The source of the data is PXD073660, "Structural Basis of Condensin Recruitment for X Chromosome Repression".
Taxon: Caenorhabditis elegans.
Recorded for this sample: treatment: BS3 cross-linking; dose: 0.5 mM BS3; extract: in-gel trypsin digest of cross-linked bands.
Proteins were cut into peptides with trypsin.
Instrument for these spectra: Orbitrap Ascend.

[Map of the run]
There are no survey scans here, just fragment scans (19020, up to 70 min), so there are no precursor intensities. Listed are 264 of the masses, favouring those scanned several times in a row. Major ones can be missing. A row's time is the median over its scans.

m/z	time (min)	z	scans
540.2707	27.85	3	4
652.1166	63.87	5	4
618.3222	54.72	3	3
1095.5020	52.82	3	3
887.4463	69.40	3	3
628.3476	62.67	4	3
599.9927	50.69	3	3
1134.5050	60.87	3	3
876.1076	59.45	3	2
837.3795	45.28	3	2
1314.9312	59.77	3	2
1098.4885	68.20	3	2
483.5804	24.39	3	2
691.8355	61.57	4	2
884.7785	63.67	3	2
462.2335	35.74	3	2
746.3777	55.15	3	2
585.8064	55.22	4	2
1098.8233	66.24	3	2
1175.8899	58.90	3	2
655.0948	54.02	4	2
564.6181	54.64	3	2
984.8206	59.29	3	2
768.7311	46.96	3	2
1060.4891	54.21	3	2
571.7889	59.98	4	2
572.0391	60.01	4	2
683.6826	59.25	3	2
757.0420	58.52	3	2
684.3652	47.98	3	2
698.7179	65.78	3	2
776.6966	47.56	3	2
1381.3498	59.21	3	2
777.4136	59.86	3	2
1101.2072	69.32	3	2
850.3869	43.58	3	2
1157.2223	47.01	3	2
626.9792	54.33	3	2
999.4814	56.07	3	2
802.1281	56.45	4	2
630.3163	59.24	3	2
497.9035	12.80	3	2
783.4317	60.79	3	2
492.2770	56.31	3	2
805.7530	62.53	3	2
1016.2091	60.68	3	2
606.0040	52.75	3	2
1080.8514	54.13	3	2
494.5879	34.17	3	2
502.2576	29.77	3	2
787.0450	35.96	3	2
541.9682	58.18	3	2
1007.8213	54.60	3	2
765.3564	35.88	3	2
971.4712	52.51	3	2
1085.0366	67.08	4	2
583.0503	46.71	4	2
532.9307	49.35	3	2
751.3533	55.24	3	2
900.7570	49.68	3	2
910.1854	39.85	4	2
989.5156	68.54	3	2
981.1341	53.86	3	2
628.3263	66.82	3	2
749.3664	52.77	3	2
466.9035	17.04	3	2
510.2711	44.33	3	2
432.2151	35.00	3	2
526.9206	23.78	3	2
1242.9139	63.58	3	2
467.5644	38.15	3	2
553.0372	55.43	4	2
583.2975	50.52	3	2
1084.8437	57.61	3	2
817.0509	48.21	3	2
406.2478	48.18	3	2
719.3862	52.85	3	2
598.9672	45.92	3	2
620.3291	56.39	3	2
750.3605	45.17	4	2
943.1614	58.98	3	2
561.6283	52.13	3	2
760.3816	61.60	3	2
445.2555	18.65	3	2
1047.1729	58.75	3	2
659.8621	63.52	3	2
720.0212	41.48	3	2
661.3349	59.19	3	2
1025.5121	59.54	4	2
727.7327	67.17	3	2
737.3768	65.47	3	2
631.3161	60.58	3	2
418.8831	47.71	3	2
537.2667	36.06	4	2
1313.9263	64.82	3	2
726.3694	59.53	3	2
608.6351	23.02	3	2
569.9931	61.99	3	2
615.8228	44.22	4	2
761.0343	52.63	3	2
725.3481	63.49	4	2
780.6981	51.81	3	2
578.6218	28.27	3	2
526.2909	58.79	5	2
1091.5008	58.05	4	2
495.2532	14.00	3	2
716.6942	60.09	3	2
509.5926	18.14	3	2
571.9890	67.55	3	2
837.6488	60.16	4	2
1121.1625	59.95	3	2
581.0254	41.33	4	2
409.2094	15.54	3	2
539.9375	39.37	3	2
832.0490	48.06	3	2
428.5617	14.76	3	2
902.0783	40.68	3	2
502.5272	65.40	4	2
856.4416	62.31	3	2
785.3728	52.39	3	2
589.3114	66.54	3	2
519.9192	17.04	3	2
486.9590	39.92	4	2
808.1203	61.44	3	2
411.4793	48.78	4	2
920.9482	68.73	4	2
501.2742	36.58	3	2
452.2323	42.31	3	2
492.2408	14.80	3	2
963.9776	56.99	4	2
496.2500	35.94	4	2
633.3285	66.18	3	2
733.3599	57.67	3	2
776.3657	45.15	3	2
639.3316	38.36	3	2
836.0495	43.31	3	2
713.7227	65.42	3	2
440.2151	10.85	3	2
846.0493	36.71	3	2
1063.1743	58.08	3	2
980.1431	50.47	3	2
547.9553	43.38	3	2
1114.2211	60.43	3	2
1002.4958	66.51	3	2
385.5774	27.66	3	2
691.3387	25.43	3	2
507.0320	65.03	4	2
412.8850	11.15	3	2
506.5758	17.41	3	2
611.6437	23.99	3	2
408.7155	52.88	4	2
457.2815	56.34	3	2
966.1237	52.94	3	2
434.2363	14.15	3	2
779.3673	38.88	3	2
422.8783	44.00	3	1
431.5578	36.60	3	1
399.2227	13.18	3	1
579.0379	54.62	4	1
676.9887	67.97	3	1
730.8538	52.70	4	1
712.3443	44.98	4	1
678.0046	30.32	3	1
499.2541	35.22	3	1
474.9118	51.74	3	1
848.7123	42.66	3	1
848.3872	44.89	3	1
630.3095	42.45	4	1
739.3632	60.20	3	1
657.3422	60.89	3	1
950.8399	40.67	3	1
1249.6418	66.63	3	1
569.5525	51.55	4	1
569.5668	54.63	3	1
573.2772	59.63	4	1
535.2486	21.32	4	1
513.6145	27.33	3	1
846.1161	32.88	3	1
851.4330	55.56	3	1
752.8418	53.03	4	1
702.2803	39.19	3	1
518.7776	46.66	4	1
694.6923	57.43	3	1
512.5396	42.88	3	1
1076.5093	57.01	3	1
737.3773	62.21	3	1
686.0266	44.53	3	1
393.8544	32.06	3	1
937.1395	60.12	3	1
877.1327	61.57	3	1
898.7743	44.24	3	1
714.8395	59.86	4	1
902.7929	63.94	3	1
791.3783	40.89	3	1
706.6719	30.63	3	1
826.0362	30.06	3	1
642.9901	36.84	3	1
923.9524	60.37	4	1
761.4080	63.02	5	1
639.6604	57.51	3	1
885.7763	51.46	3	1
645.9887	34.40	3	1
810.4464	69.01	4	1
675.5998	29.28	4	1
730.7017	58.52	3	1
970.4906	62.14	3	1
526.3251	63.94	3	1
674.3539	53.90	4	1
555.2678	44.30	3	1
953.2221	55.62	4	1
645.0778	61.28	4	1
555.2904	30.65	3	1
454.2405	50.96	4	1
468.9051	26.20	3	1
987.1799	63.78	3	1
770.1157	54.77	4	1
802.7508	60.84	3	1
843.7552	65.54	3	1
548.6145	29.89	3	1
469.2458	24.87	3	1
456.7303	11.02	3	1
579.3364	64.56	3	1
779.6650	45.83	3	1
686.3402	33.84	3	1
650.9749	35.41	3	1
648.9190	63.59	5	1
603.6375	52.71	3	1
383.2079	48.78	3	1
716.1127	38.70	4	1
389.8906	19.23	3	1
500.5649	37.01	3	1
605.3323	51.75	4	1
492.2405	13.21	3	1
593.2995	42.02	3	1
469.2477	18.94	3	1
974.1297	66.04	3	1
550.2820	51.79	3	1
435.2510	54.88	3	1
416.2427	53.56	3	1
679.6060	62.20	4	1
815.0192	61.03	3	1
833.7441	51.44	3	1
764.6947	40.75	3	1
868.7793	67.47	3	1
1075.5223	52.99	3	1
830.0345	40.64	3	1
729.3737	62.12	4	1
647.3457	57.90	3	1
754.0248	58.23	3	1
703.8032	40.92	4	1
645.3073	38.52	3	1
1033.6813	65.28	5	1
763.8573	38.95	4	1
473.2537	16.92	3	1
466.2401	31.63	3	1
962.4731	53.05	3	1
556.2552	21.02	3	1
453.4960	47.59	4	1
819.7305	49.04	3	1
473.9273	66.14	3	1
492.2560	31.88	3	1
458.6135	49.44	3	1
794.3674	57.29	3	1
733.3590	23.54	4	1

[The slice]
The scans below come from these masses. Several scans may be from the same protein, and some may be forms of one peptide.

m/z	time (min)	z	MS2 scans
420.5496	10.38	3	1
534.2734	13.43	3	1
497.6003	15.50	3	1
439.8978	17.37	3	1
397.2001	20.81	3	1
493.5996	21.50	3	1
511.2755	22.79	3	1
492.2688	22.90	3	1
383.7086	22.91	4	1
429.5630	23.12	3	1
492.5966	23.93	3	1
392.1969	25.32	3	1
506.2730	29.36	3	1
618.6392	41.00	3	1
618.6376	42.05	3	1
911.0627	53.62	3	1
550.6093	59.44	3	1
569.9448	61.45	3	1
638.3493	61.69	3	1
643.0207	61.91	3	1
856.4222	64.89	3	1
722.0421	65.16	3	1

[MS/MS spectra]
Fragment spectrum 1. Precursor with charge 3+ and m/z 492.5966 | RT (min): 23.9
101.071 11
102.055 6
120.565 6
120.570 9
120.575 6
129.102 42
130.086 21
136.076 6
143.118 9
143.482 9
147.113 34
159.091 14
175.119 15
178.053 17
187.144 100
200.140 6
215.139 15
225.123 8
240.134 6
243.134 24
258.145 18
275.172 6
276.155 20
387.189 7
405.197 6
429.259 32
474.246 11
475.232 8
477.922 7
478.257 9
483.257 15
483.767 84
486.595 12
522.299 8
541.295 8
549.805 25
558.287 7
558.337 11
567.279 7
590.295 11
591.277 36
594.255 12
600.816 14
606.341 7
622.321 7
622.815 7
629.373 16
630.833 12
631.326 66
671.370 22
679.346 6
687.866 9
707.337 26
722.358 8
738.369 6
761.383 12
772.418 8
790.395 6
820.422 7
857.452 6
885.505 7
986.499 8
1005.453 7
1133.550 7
Candidate: TIKKDEGIWEQ[Deamidated]K (firm)
Assignments: 102.06 E immonium, 129.10 y1-H2O, 130.09 y1-NH3, 147.11 y1, 159.09 W immonium, 187.14 a2, 215.14 b2, 258.15 y2-H2O, 276.16 y2, 387.19 y3-H2O, 405.20 y3, 486.60 precursor-H2O^3+, 567.28 y9^2+, 591.28 y4, 600.82 b10^2+, 622.32 y10-H2O^2+, 622.82 y10-NH3^2+, 631.33 y10^2+, 687.87 y11^2+, 761.38 y6, 772.42 b7, 885.51 b8, 1005.45 y8, 1133.55 y9

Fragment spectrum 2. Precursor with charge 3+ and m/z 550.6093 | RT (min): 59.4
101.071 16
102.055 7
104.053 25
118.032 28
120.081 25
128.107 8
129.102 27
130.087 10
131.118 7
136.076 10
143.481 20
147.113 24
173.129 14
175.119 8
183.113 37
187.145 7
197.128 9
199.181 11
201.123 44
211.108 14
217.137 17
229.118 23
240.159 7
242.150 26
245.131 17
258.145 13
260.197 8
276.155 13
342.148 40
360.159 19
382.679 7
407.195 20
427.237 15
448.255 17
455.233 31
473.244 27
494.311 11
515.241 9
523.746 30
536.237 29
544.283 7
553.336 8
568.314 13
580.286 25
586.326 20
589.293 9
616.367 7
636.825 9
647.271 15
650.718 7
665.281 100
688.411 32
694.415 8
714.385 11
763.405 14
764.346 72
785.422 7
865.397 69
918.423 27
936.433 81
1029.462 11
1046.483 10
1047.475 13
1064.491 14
Candidate: EVMLLQATVEEMEK (firm)
Assignments: 101.07 Q immonium, 102.06 a1, 104.05 M immonium, 129.10 y1-H2O, 130.09 y1-NH3, 147.11 y1, 201.12 a2, 211.11 b2-H2O, 217.14 internal ML-CO, 229.12 b2, 242.15 internal LQ, 245.13 internal ML, 258.15 y2-H2O, 276.16 y2, 342.15 b3-H2O, 360.16 b3, 382.68 y6^2+, 407.20 y3, 455.23 b4-H2O, 473.24 b4, 523.75 y9-H2O^2+, 536.24 y4, 568.31 b5-H2O, 580.29 y10-H2O^2+, 586.33 b5, 589.29 y10^2+, 636.83 y11-H2O^2+, 647.27 y5-H2O, 665.28 y5, 714.39 b6, 764.35 y6, 785.42 b7, 865.40 y7, 918.42 y8-H2O, 936.43 y8, 1046.48 y9-H2O, 1064.49 y9

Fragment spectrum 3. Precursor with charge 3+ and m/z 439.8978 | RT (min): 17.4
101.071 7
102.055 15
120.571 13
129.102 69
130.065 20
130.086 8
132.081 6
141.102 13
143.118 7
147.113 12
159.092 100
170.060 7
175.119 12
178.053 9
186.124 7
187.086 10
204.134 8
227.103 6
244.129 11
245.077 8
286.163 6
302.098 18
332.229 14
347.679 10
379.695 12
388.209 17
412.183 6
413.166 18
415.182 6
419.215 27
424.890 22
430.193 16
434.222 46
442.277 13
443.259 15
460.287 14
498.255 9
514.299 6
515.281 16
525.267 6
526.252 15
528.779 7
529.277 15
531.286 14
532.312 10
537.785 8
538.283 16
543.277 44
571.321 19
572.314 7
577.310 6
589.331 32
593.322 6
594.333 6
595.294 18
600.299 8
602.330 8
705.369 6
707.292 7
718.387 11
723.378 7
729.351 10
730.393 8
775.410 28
Candidate: KDEGIWEQK[Carbamidomethyl]K (fair); else KDEGIWEQKK[Carbamidomethyl] (speculative)
The doubt is over which residue is modified.
Assignments (first sequence): 101.07 Q immonium, 102.06 E immonium, 129.10 y1-H2O, 130.09 y1-NH3, 147.11 y1, 159.09 W immonium, 227.10 b2-NH3, 244.13 b2, 245.08 internal DE, 286.16 y4-H2O^2+, 302.10 internal DEG, 332.23 y2, 379.70 y5-NH3^2+, 388.21 y5^2+, 412.18 b4-H2O, 413.17 b4-NH3, 415.18 internal DEGI, 430.19 b4, 434.22 precursor-NH3^3+, 442.28 y3-H2O, 443.26 y3-NH3, 460.29 y3, 515.28 a5, 525.27 b5-H2O, 526.25 b5-NH3, 528.78 y8-H2O^2+, 537.79 y8^2+, 543.28 b5, 571.32 y4-H2O, 589.33 y4, 595.29 y9^2+, 729.35 b6, 775.41 y5

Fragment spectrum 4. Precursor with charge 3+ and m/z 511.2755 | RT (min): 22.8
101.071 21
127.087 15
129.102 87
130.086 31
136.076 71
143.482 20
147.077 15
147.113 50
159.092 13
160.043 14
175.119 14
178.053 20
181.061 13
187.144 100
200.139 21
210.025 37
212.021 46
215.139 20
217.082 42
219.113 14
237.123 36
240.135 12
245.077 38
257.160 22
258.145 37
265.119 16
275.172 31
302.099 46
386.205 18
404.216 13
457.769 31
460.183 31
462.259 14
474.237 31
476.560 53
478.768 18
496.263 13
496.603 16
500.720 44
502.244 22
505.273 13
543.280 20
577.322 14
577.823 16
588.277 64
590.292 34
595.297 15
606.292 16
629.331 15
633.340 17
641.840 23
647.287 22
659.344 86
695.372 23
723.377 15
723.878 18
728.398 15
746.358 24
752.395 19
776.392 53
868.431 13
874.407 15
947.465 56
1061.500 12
Candidate: TIKKDE[Carbamidomethyl]GIWEQK (speculative); else TIKKD[Carbamidomethyl]EGIWEQK (speculative); else TIKK[Carbamidomethyl]DEGIWEQK (speculative)
The doubt is over which residue is modified.
Assignments (first sequence): 101.07 Q immonium, 129.10 y1-H2O, 130.09 y1-NH3, 147.11 y1, 159.09 W immonium, 187.14 a2, 215.14 b2, 257.16 y2-H2O, 258.15 y2-NH3, 275.17 y2, 386.21 y3-H2O, 404.22 y3, 505.27 precursor-H2O^3+, 590.29 y4, 595.30 y9^2+, 629.33 b10^2+, 659.34 y10^2+, 1061.50 y8

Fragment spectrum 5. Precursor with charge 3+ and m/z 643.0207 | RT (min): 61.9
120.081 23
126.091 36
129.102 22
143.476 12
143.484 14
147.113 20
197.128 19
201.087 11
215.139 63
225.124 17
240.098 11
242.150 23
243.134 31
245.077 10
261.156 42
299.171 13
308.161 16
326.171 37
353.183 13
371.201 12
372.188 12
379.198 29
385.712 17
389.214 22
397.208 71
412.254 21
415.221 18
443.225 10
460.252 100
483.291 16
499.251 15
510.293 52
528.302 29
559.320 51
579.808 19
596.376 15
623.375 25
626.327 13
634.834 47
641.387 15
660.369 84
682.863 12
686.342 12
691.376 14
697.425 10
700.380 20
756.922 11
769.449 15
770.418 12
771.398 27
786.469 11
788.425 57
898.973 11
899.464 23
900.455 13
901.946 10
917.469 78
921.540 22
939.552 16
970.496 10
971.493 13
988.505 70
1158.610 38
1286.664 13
Candidate: ELTALLQK[Acetyl]AEQTVAQNK (good)
Assignments: 126.09 K(ac)-NH3 immonium, 129.10 y1-H2O, 147.11 y1, 201.09 internal AE, 215.14 a2, 225.12 b2-H2O, 242.15 internal LQ, 243.13 b2, 261.16 y2, 299.17 internal QK[Acetyl], 326.17 b3-H2O, 371.20 y3-H2O, 372.19 y3-NH3, 385.71 y7-H2O^2+, 389.21 y3, 397.21 b4-H2O, 412.25 internal LQK[Acetyl], 415.22 b4, 443.23 y4-NH3, 460.25 y4, 483.29 internal LQK[Acetyl]A, 499.25 internal QK[Acetyl]AE, 510.29 b5-H2O, 528.30 b5, 559.32 y5, 579.81 y10^2+, 623.38 b6-H2O, 634.83 y11-H2O^2+, 641.39 b6, 660.37 y6, 691.38 y12-H2O^2+, 700.38 y12^2+, 756.92 y13^2+, 769.45 b7, 770.42 y7-H2O, 771.40 y7-NH3, 788.43 y7, 899.46 y8-H2O, 917.47 y8, 921.54 b8-H2O, 939.55 b8, 970.50 y9-H2O, 988.51 y9, 1158.61 y10, 1286.66 y11

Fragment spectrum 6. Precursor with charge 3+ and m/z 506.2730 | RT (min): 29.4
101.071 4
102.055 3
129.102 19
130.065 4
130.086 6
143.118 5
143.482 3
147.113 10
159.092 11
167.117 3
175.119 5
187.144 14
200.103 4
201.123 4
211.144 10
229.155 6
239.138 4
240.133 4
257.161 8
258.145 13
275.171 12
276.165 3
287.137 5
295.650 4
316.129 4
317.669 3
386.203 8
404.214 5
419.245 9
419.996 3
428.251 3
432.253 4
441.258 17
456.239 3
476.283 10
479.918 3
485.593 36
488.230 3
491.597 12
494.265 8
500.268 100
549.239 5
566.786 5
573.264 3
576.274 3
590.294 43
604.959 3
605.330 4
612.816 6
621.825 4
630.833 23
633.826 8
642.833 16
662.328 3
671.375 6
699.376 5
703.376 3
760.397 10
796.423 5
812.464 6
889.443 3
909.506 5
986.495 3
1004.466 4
Candidate: [Acetyl]-TIKKDEGIWEQK (good)
Assignments: 101.07 Q immonium, 102.06 E immonium, 129.10 y1-H2O, 130.09 y1-NH3, 147.11 y1, 159.09 W immonium, 229.16 a2, 239.14 b2-H2O, 257.16 y2-H2O, 258.15 y2-NH3, 275.17 y2, 287.14 y4-NH3^2+, 295.65 y4^2+, 316.13 internal WE, 386.20 y3-H2O, 404.21 y3, 500.27 precursor-H2O^3+, 566.79 y9^2+, 573.26 y4-NH3, 590.29 y4, 612.82 b10-H2O^2+, 621.83 b10^2+, 630.83 y10^2+, 703.38 y5, 760.40 y6, 796.42 b7-H2O, 889.44 y7, 909.51 b8-H2O, 1004.47 y8

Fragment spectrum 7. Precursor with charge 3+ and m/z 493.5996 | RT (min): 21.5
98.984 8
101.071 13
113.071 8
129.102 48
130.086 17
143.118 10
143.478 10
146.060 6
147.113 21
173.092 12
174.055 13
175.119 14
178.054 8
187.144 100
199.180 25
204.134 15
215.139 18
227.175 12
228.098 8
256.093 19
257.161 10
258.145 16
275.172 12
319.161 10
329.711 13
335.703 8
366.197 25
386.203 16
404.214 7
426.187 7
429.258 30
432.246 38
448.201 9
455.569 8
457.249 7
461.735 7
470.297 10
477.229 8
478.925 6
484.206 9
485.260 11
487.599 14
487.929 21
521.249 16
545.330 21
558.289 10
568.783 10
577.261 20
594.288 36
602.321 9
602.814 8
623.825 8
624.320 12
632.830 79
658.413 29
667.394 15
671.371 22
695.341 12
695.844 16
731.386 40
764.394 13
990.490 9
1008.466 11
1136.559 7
Against scan 1, the neutral mass is about 3.01 Da heavier. Recurring here: that scan's b2 and y1. Moved by the same mass, divided by the ion's charge: that scan's y4 to 594.29, y6 to 764.39, y8 to 1008.47, y9 to 1136.56, y9^2+ to 568.78.
Candidate: TIKKDEGIW[Trp->Kynurenin]EQK (good)
Assignments: 101.07 Q immonium, 129.10 y1-H2O, 130.09 y1-NH3, 147.11 y1, 187.14 a2, 215.14 b2, 257.16 y2-H2O, 258.15 y2-NH3, 275.17 y2, 386.20 y3-H2O, 404.21 y3, 487.60 precursor-H2O^3+, 487.93 precursor-NH3^3+, 568.78 y9^2+, 577.26 y4-NH3, 594.29 y4, 602.81 b10^2+, 623.83 y10-H2O^2+, 624.32 y10-NH3^2+, 632.83 y10^2+, 764.39 y6, 1008.47 y8, 1136.56 y9

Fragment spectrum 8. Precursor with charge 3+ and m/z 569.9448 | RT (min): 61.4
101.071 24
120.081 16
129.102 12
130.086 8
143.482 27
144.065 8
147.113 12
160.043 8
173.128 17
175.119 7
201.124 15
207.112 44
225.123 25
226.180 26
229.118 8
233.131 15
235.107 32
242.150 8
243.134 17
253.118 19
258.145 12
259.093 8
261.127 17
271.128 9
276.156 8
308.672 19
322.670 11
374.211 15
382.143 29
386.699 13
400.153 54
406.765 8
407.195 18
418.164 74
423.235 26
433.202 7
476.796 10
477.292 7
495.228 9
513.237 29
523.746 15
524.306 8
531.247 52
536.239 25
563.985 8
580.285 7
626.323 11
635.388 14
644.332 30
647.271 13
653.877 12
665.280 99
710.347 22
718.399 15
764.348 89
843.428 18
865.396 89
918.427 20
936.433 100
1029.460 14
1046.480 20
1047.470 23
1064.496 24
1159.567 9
Compared with scan 2, the neutral mass is about 58.01 Da heavier. The peaks in common include scan 2's y2, y3, y4, y5, y6, y7, y8 and y9. Moved by the same mass: scan 2's b3 to 418.16, b4 to 531.25, b5 to 644.33, b7 to 843.43.
Candidate: [Acetyl]-EVM[Oxidation]LLQATVEEMEK (fair)
Assignments: 101.07 Q immonium, 129.10 y1-H2O, 130.09 y1-NH3, 144.07 a1, 147.11 y1, 173.13 internal TV-CO, 201.12 internal TV, 229.12 internal VE, 233.13 internal M[Oxidation]L-CO, 242.15 internal LQ, 243.13 a2, 253.12 b2-H2O, 258.15 y2-H2O, 259.09 internal EE, 261.13 internal M[Oxidation]L, 271.13 b2, 276.16 y2, 374.21 internal M[Oxidation]LL, 400.15 b3-H2O, 407.20 y3, 418.16 b3, 433.20 y7^2+, 513.24 b4-H2O, 523.75 y9-H2O^2+, 531.25 b4, 536.24 y4, 580.29 y10-H2O^2+, 626.32 b5-H2O, 644.33 b5, 647.27 y5-H2O, 665.28 y5, 710.35 y12-H2O^2+, 764.35 y6, 843.43 b7, 865.40 y7, 918.43 y8-H2O, 936.43 y8, 1046.48 y9-H2O, 1047.47 y9-NH3, 1064.50 y9, 1159.57 y10-H2O

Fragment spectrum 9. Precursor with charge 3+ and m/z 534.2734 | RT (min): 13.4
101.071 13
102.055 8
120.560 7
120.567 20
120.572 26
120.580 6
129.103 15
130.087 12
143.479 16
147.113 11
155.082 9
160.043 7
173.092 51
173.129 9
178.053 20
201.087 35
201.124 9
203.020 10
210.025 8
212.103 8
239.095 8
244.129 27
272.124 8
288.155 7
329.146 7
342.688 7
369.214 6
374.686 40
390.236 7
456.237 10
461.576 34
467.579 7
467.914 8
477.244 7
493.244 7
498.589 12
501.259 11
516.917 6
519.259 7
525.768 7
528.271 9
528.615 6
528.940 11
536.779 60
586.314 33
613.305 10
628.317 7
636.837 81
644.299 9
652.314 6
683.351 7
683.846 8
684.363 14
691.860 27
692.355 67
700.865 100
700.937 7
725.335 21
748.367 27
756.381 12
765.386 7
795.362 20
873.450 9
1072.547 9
Candidate: AEQTVAQNK[Formyl]NRGEK (tentative)
Assignments: 101.07 Q immonium, 102.06 E immonium, 129.10 y1-H2O, 130.09 y1-NH3, 147.11 y1, 173.09 a2, 173.13 internal TV-CO, 201.09 b2, 201.12 internal TV, 329.15 b3, 467.58 y12^3+, 467.91 y12^3+ iso1, 501.26 y8^2+, 528.27 precursor-H2O^3+, 536.78 y9^2+, 586.31 y10^2+, 628.32 y11-NH3^2+, 636.84 y11^2+, 691.86 y12-H2O^2+, 692.36 y12-NH3^2+, 700.87 y12^2+, 756.38 y13-H2O^2+, 765.39 y13^2+, 873.45 y7, 1072.55 y9

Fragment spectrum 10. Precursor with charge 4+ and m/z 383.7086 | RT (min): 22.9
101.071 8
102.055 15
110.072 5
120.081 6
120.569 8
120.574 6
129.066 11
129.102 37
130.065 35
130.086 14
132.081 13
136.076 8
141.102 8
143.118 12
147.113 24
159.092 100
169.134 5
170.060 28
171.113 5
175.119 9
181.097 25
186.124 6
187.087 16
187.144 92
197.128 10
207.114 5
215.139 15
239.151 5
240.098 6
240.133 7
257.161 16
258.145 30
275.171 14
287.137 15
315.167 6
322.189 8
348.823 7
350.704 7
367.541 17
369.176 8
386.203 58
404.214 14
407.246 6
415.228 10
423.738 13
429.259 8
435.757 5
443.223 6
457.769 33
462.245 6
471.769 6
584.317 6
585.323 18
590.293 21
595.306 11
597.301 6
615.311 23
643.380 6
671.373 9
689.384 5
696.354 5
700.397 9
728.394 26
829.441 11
Candidate: TIKK[Carbamidomethyl]DEGIWEQK (speculative); else TIK[Carbamidomethyl]KDEGIWEQK (speculative); else TIKKD[Carbamidomethyl]EGIWEQK (speculative)
The doubt is over which residue is modified.
Assignments (first sequence): 101.07 Q immonium, 102.06 E immonium, 129.10 y1-H2O, 130.09 y1-NH3, 143.12 internal GI-CO, 147.11 y1, 159.09 W immonium, 171.11 internal GI, 187.14 a2, 197.13 b2-H2O, 215.14 b2, 257.16 y2-H2O, 258.15 b6^3+, 275.17 y2, 287.14 y4-NH3^2+, 322.19 b5^2+, 386.20 y3-H2O, 404.21 y3, 415.23 b7^2+, 471.77 b8^2+, 590.29 y4, 643.38 b5, 829.44 b7

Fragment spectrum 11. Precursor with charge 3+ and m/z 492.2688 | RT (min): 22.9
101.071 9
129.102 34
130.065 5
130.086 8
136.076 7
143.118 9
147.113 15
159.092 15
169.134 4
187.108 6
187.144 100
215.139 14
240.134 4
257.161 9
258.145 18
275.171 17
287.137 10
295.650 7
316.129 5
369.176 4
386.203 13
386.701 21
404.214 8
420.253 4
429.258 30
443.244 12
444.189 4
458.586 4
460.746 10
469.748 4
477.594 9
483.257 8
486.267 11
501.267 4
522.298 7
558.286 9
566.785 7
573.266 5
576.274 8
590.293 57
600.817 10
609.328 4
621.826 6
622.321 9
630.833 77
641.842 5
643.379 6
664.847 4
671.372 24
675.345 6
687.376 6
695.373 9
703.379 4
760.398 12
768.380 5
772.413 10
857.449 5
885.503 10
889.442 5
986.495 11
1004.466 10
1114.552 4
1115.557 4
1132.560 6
Relative to scan 1, the neutral mass is about 0.98 Da lighter. The peaks in common include scan 1's b2, b7, b8, b10^2+ and y1. Moved by the same mass: scan 1's y2 to 275.17, y3 to 404.21, y4 to 590.29, y6 to 760.40, y8 to 1004.47.
Candidate: TIKKDEGIWEQK (firm)
Assignments: 101.07 Q immonium, 129.10 y1-H2O, 130.09 y1-NH3, 147.11 y1, 159.09 W immonium, 187.14 a2, 215.14 b2, 257.16 y2-H2O, 258.15 y2-NH3, 275.17 y2, 287.14 y4-NH3^2+, 295.65 y4^2+, 316.13 internal WE, 386.20 y3-H2O, 404.21 y3, 444.19 internal WEQ, 458.59 y11^3+, 486.27 precursor-H2O^3+, 501.27 internal KKDE, 566.79 y9^2+, 573.27 y4-NH3, 590.29 y4, 600.82 b10^2+, 621.83 y10-H2O^2+, 622.32 y10-NH3^2+, 630.83 y10^2+, 664.85 b11^2+, 687.38 y11^2+, 703.38 y5, 760.40 y6, 772.41 b7, 885.50 b8, 889.44 y7, 1004.47 y8, 1114.55 y9-H2O, 1115.56 y9-H2O iso1, 1132.56 y9

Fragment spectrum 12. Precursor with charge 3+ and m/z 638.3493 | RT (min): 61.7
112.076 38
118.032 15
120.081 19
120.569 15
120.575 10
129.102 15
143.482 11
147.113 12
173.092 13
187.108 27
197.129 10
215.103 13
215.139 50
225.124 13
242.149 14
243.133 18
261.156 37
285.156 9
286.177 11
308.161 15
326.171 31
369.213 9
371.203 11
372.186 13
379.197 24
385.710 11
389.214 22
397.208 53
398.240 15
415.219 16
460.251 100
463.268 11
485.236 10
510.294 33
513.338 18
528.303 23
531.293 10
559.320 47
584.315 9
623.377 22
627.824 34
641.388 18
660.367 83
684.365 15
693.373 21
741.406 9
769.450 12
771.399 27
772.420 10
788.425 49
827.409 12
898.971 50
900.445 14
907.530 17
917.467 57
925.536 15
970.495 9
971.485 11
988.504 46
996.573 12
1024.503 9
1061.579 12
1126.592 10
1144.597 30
Compared with scan 5, this peptide measures about 14.01 Da lighter. Shared peaks include that scan's y2, y3, y4, y5, y6, y7, y8 and y9. Moved by the same mass, divided by the ion's charge: that scan's b8 to 925.54, y10 to 1144.60, y12^2+ to 693.37.
Candidate: ELTALLQK[Formyl]AEQTVAQNK (good)
Assignments: 129.10 y1-H2O, 147.11 y1, 173.09 internal TA, 215.14 a2, 225.12 b2-H2O, 242.15 internal LQ, 243.13 b2, 261.16 y2, 285.16 internal QK[Formyl], 286.18 internal LTA, 326.17 b3-H2O, 371.20 y3-H2O, 372.19 y3-NH3, 385.71 y7-H2O^2+, 389.21 y3, 397.21 b4-H2O, 398.24 internal LQK[Formyl], 415.22 b4, 460.25 y4, 463.27 b8^2+, 485.24 internal QK[Formyl]AE, 510.29 b5-H2O, 528.30 b5, 559.32 y5, 623.38 b6-H2O, 627.82 y11-H2O^2+, 641.39 b6, 660.37 y6, 684.37 y12-H2O^2+, 693.37 y12^2+, 741.41 y13-NH3^2+, 769.45 b7, 771.40 y7-NH3, 788.43 y7, 900.45 y8-NH3, 907.53 b8-H2O, 917.47 y8, 925.54 b8, 970.50 y9-H2O, 971.49 y9-NH3, 988.50 y9, 996.57 b9, 1126.59 y10-H2O, 1144.60 y10

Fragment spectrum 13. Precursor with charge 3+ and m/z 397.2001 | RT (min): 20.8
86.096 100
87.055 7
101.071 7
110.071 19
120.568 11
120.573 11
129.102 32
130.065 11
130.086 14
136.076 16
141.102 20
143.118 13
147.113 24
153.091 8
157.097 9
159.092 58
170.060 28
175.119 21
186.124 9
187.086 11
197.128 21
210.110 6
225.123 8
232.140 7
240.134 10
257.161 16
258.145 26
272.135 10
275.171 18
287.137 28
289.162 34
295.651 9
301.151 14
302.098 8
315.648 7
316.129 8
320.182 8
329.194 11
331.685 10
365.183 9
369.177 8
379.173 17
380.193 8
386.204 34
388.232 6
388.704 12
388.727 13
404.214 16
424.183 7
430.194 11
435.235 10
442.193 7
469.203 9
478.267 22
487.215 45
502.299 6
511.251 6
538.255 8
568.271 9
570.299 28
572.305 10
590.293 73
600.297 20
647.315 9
Relative to scan 11, the neutral mass is about 285.21 Da lighter. The peaks in common include scan 11's y1, y2, y3, y4 and y4^2+. Moved by the same mass: scan 11's b7 to 487.22 (b4 here), b8 to 600.30 (b5 here).
Candidate: [Carbamidomethyl]-KDEGIWEQK (tentative); else K[Carbamidomethyl]DEGIWEQK (speculative)
The doubt is over which residue is modified.
Assignments (first sequence): 86.10 L/I immonium, 101.07 Q immonium, 129.10 y1-H2O, 130.09 y1-NH3, 147.11 y1, 159.09 W immonium, 186.12 b1, 257.16 y2-H2O, 258.15 y2-NH3, 275.17 y2, 287.14 y4-NH3^2+, 295.65 y4^2+, 301.15 b2, 302.10 internal DEG, 316.13 internal WE, 386.20 y3-H2O, 404.21 y3, 430.19 b3, 469.20 b4-H2O, 487.22 b4, 572.31 a5, 590.29 y4, 600.30 b5

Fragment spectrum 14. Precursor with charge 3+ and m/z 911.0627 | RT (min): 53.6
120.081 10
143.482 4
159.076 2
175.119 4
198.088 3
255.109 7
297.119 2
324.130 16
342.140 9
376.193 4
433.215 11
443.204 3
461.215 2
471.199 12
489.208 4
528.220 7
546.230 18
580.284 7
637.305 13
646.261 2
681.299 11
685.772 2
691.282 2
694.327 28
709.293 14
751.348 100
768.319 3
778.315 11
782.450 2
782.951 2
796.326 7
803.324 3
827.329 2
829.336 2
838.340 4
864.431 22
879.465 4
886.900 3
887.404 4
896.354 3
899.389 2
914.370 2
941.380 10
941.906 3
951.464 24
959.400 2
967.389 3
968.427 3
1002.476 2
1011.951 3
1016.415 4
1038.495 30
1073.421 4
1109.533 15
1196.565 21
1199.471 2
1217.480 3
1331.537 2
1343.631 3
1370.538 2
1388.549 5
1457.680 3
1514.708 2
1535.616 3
Candidate: [Delta:H(2)C(2)]-GGGGSFGYSYGGGSGGGFSASSLGGGFGGGSR (fair)
Assignments: 120.08 F immonium, 159.08 internal SA, 175.12 y1, 198.09 b3, 255.11 b4, 324.13 b5-H2O, 342.14 b5, 376.19 y4, 433.22 y5, 461.22 a6, 471.20 b6-H2O, 489.21 b6, 528.22 b7-H2O, 546.23 b7, 580.28 y6, 637.31 y7, 681.30 a8, 691.28 b8-H2O, 694.33 y8, 709.29 b8, 751.35 y9, 778.32 b9-H2O, 796.33 b9, 864.43 y10, 886.90 y22^2+, 887.40 y22^2+ iso1, 941.38 b10-H2O, 951.46 y11, 968.43 y23^2+, 1011.95 y24^2+, 1016.42 b11, 1038.50 y12, 1109.53 y13, 1196.57 y14, 1199.47 b14-H2O, 1217.48 b14, 1331.54 b16, 1343.63 y15, 1370.54 b17-H2O, 1388.55 b17, 1457.68 y17, 1514.71 y18, 1535.62 b18

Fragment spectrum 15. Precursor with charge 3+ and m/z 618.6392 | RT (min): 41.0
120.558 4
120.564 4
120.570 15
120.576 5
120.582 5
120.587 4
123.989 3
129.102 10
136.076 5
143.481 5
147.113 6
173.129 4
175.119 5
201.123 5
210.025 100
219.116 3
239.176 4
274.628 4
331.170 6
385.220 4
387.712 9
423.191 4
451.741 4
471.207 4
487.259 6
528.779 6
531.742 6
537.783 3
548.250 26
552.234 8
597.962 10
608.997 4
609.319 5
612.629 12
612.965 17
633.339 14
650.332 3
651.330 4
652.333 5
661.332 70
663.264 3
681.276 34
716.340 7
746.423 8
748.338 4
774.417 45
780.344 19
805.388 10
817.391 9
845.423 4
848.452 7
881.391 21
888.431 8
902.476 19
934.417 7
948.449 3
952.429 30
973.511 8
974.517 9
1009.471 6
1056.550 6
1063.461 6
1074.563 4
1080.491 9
Candidate: REVM[Dioxidation]LLQATVEEM[Oxidation]EK (good)
Assignments: 129.10 y1-H2O, 147.11 y1, 173.13 internal TV-CO, 201.12 internal TV, 274.63 b4^2+, 331.17 b5^2+, 385.22 b3, 387.71 b6^2+, 423.19 y3, 451.74 b7^2+, 487.26 b8^2+, 528.78 b9-H2O^2+, 531.74 y9-H2O^2+, 537.78 b9^2+, 548.25 b4, 552.23 y4, 612.63 precursor-H2O^3+, 612.97 precursor-NH3^3+, 633.34 a5, 661.33 b5, 663.26 y5-H2O, 681.28 y5, 746.42 a6, 774.42 b6, 780.34 y6, 817.39 y7-CH4SO, 881.39 y7, 888.43 y8-CH4SO, 902.48 b7, 934.42 y8-H2O, 952.43 y8, 973.51 b8, 974.52 b8 iso1, 1056.55 b9-H2O, 1063.46 y9-NH3, 1074.56 b9, 1080.49 y9

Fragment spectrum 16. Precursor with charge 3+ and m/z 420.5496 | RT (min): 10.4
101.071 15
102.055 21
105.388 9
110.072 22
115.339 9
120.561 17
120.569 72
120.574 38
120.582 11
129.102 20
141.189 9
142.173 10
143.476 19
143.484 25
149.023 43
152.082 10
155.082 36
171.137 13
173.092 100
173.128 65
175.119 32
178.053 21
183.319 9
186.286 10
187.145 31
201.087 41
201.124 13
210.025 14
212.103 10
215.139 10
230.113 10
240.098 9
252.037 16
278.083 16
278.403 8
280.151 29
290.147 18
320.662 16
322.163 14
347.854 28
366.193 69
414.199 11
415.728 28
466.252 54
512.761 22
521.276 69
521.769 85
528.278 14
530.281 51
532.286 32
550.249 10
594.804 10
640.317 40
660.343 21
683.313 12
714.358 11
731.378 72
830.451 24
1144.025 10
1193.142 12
Candidate: AEQTVAQNKN[Deamidated]R (good)
Assignments: 101.07 Q immonium, 102.06 E immonium, 173.09 a2, 173.13 internal TV-CO, 175.12 y1, 201.09 b2, 201.12 internal TV, 212.10 internal QT-H2O, 230.11 internal QT, 290.15 y2, 322.16 y5-NH3^2+, 366.19 y6^2+, 415.73 y7^2+, 466.25 y8^2+, 521.28 y9-H2O^2+, 521.77 y9-NH3^2+, 530.28 y9^2+, 532.29 y4, 594.80 y10^2+, 660.34 y5, 714.36 y6-NH3, 731.38 y6, 830.45 y7

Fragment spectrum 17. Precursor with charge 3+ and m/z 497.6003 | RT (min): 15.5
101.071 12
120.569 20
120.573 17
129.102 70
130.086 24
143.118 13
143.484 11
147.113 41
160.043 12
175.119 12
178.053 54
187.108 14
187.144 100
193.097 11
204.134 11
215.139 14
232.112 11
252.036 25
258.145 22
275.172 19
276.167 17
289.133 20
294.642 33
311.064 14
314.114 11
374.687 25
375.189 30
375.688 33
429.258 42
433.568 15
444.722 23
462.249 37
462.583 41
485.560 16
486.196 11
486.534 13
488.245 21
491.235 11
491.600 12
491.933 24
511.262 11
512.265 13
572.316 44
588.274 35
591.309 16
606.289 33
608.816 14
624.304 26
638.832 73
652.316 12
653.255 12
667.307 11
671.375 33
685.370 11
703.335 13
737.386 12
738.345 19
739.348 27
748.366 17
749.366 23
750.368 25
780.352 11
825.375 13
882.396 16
Candidate: TIKKDEGIW[Oxidation]EQK (tentative)
Assignments: 101.07 Q immonium, 129.10 y1-H2O, 130.09 y1-NH3, 147.11 y1, 187.14 a2, 215.14 b2, 258.15 y2-NH3, 275.17 y2, 294.64 y4-H2O^2+, 491.60 precursor-H2O^3+, 588.27 y4-H2O, 606.29 y4, 608.82 b10^2+, 638.83 y10^2+

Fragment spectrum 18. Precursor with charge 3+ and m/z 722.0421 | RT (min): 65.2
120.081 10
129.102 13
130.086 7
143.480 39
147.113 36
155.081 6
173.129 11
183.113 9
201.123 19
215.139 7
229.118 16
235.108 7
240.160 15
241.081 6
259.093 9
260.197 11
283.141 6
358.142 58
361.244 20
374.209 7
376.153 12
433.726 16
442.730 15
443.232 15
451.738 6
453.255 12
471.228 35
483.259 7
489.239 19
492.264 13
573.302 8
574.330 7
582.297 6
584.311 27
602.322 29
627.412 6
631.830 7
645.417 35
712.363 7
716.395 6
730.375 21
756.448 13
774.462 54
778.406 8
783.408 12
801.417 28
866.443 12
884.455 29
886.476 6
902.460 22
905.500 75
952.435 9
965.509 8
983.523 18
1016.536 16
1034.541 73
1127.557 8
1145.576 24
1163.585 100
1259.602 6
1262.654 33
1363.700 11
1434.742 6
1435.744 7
Candidate: EVM[Oxidation]LLQATVEEMEKT[Formyl]IKK (tentative); else EVM[Oxidation]LLQATVEEMEKTIK[Formyl]K (speculative); else EVM[Oxidation]LLQATVEEMEK[Formyl]TIKK (speculative)
The doubt is over which residue is modified.
Assignments (first sequence): 129.10 y1-H2O, 130.09 y1-NH3, 147.11 y1, 201.12 a2, 229.12 b2, 358.14 b3-H2O, 374.21 internal M[Oxidation]LL, 376.15 b3, 453.26 y7^2+, 471.23 b4-H2O, 489.24 b4, 573.30 y9-H2O^2+, 582.30 y9^2+, 584.31 b5-H2O, 602.32 b5, 627.41 y5-H2O, 631.83 y10^2+, 645.42 y5, 712.36 b6-H2O, 730.38 b6, 756.45 y6-H2O, 774.46 y6, 783.41 b7-H2O, 801.42 b7, 884.46 b8-H2O, 886.48 y15-NH3^2+, 902.46 b8, 905.50 y7, 983.52 b9-H2O, 1016.54 y8-H2O, 1034.54 y8, 1145.58 y9-H2O, 1163.59 y9, 1259.60 b11, 1262.65 y10, 1363.70 y11, 1434.74 y12, 1435.74 y12 iso1

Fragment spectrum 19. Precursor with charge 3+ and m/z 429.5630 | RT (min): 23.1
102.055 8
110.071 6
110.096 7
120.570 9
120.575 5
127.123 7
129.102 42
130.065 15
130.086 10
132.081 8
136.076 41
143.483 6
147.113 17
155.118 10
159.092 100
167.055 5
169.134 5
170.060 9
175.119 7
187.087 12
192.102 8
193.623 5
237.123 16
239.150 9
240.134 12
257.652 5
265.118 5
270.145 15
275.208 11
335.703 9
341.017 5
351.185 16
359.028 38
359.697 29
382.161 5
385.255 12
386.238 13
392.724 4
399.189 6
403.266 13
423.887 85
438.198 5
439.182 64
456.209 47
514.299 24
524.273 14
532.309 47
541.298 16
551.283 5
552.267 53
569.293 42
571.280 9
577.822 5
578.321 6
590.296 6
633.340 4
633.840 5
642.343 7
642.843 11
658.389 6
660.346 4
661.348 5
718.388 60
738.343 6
Candidate: [Delta:H(2)C(2)]-KDEGIWEQKK (good)
Assignments: 102.06 E immonium, 127.12 a1, 129.10 y1-H2O, 130.09 y1-NH3, 147.11 y1, 155.12 b1, 159.09 W immonium, 193.62 y3-NH3^2+, 257.65 y4-H2O^2+, 270.15 b2, 275.21 y2, 351.19 y5-NH3^2+, 359.70 y5^2+, 382.16 b3-NH3, 385.26 y3-H2O, 386.24 y3-NH3, 399.19 b3, 403.27 y3, 423.89 precursor-NH3^3+, 438.20 b4-H2O, 439.18 b4-NH3, 456.21 b4, 514.30 y4-H2O, 532.31 y4, 541.30 a5, 551.28 b5-H2O, 552.27 b5-NH3, 569.29 b5, 718.39 y5, 738.34 b6-NH3

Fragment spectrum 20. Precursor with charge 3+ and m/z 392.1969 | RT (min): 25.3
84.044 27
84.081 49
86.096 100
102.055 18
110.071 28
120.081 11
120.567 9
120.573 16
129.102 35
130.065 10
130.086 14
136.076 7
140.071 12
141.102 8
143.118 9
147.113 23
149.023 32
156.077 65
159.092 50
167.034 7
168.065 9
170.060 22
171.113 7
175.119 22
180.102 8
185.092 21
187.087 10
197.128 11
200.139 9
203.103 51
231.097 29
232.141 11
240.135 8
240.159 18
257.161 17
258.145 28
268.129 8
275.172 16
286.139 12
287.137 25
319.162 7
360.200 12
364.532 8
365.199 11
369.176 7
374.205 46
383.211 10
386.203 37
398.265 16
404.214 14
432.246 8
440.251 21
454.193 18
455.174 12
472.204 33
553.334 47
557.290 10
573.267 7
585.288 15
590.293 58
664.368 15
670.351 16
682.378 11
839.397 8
Compared with scan 6, this peptide measures about 342.23 Da lighter. Recurring here: scan 6's y1, y2, y3 and y4.
Candidate: [Acetyl]-KDEGIWEQK (good)
Assignments: 84.04 E-H2O immonium, 84.08 K-NH3 immonium, 86.10 L/I immonium, 102.06 E immonium, 129.10 y1-H2O, 130.09 y1-NH3, 143.12 a1, 147.11 y1, 159.09 W immonium, 171.11 b1, 257.16 y2-H2O, 258.15 a2, 268.13 b2-H2O, 275.17 y2, 286.14 b2, 287.14 y4-NH3^2+, 386.20 y3-H2O, 404.21 y3, 454.19 b4-H2O, 455.17 b4-NH3, 472.20 b4, 557.29 a5, 573.27 y4-NH3, 585.29 b5, 590.29 y4

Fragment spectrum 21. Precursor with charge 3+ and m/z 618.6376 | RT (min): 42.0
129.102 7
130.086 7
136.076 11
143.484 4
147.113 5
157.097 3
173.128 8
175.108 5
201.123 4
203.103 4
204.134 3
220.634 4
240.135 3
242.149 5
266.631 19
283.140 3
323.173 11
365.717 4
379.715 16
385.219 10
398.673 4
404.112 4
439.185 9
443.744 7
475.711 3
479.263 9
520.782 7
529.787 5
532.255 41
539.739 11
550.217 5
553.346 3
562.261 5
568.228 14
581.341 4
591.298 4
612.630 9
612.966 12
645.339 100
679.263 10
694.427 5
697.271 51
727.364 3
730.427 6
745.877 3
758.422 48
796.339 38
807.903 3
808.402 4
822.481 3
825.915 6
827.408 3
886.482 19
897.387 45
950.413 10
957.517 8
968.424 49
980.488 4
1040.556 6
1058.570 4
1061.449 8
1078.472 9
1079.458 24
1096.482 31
Candidate: REVM[Oxidation]LLQATVEEM[Dioxidation]EK (good)
Assignments: 129.10 y1-H2O, 130.09 y1-NH3, 147.11 y1, 173.13 internal TV-CO, 201.12 internal TV, 242.15 internal LQ, 266.63 b4^2+, 323.17 b5^2+, 379.72 b6^2+, 385.22 b3, 398.67 y6^2+, 439.19 y3, 443.74 b7^2+, 475.71 y8-H2O^2+, 479.26 b8^2+, 520.78 b9-H2O^2+, 529.79 b9^2+, 532.26 b4, 539.74 y9-H2O^2+, 550.22 y4-H2O, 568.23 y4, 581.34 b5-CH4SO, 612.63 precursor-H2O^3+, 612.97 precursor-NH3^3+, 645.34 b5, 679.26 y5-H2O, 694.43 b6-CH4SO, 697.27 y5, 730.43 a6, 758.42 b6, 796.34 y6, 822.48 b7-CH4SO, 886.48 b7, 897.39 y7, 950.41 y8-H2O, 957.52 b8, 968.42 y8, 1040.56 b9-H2O, 1058.57 b9, 1078.47 y9-H2O, 1079.46 y9-NH3, 1096.48 y9

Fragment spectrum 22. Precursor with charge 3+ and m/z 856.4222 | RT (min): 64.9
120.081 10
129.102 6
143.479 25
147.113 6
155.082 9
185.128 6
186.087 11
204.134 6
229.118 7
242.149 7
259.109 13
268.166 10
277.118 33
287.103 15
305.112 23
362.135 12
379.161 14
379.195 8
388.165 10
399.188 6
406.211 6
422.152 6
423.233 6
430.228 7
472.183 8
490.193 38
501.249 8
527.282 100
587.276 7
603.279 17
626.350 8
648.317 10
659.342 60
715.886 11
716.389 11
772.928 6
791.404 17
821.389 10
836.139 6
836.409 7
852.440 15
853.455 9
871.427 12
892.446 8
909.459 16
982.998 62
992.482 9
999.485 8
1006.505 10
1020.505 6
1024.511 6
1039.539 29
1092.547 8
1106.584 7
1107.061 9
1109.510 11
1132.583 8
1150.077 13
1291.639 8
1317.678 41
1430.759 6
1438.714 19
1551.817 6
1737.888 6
Candidate: [Acetyl]-DFGQIFNC[Carbamidomethyl]LLPDAHASLVPPEGK (fair)
Assignments: 120.08 F immonium, 129.10 y1-H2O, 147.11 y1, 186.09 internal GQ, 204.13 y2, 242.15 internal QI, 277.12 a2, 287.10 b2-H2O, 305.11 b2, 362.14 b3, 388.17 internal NC[Carbamidomethyl]L, 422.15 internal FNC[Carbamidomethyl], 430.23 y4, 472.18 b4-H2O, 490.19 b4, 501.25 internal NC[Carbamidomethyl]LL, 527.28 y5, 603.28 b5, 626.35 y6, 659.34 y13^2+, 715.89 y14^2+, 716.39 y14^2+ iso1, 852.44 y16^2+, 909.46 y17^2+, 983.00 y18^2+, 1039.54 y19^2+, 1317.68 y13, 1430.76 y14

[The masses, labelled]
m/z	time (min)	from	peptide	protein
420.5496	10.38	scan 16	AEQTVAQNKN[Deamidated]R	mix-1
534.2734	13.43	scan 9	AEQTVAQNK[Formyl]NRGEK (uncertain)	mix-1, if the peptide is right
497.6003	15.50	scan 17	TIKKDEGIW[Oxidation]EQK (only a guess)	mix-1, if the peptide is right
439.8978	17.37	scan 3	KDEGIWEQK[Carbamidomethyl]K (uncertain)	mix-1, if the peptide is right
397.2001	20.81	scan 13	[Carbamidomethyl]-KDEGIWEQK (site uncertain)	mix-1
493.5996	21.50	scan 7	TIKKDEGIW[Trp->Kynurenin]EQK	mix-1
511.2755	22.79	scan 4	TIKKDE[Carbamidomethyl]GIWEQK (only a guess)	mix-1, if the peptide is right
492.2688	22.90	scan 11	TIKKDEGIWEQK	mix-1
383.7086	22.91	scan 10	TIKK[Carbamidomethyl]DEGIWEQK (only a guess)	mix-1, if the peptide is right
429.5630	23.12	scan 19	[Delta:H(2)C(2)]-KDEGIWEQKK	mix-1
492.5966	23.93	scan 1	TIKKDEGIWEQ[Deamidated]K	mix-1
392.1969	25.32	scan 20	[Acetyl]-KDEGIWEQK	mix-1
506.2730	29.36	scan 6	[Acetyl]-TIKKDEGIWEQK	mix-1
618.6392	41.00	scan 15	REVM[Dioxidation]LLQATVEEM[Oxidation]EK	mix-1
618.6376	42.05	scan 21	REVM[Oxidation]LLQATVEEM[Dioxidation]EK	mix-1
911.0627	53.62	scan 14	[Delta:H(2)C(2)]-GGGGSFGYSYGGGSGGGFSASSLGGGFGGGSR (uncertain)	KRT9 of Homo sapiens (or a close relative), a contaminant, if the peptide is right
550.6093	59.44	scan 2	EVMLLQATVEEMEK	mix-1
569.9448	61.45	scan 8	[Acetyl]-EVM[Oxidation]LLQATVEEMEK (uncertain)	mix-1, if the peptide is right
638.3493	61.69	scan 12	ELTALLQK[Formyl]AEQTVAQNK	mix-1
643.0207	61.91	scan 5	ELTALLQK[Acetyl]AEQTVAQNK	mix-1
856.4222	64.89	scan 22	[Acetyl]-DFGQIFNC[Carbamidomethyl]LLPDAHASLVPPEGK (uncertain)	mix-1, if the peptide is right
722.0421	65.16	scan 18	EVM[Oxidation]LLQATVEEMEKT[Formyl]IKK (site uncertain)	mix-1

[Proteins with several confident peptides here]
- Scans 1, 2, 5, 6, 7, 11, 12, 13, 15, 16, 18, 19, 20 and 21: 8 peptides of Mitotic chromosome and X-chromosome-associated protein mix-1 (mix-1, Q09591). These scans cover residues 808-826 and 832-859 of its 1244 residues. Scans 3, 4, 8, 9, 10, 17 and 22 may belong here too.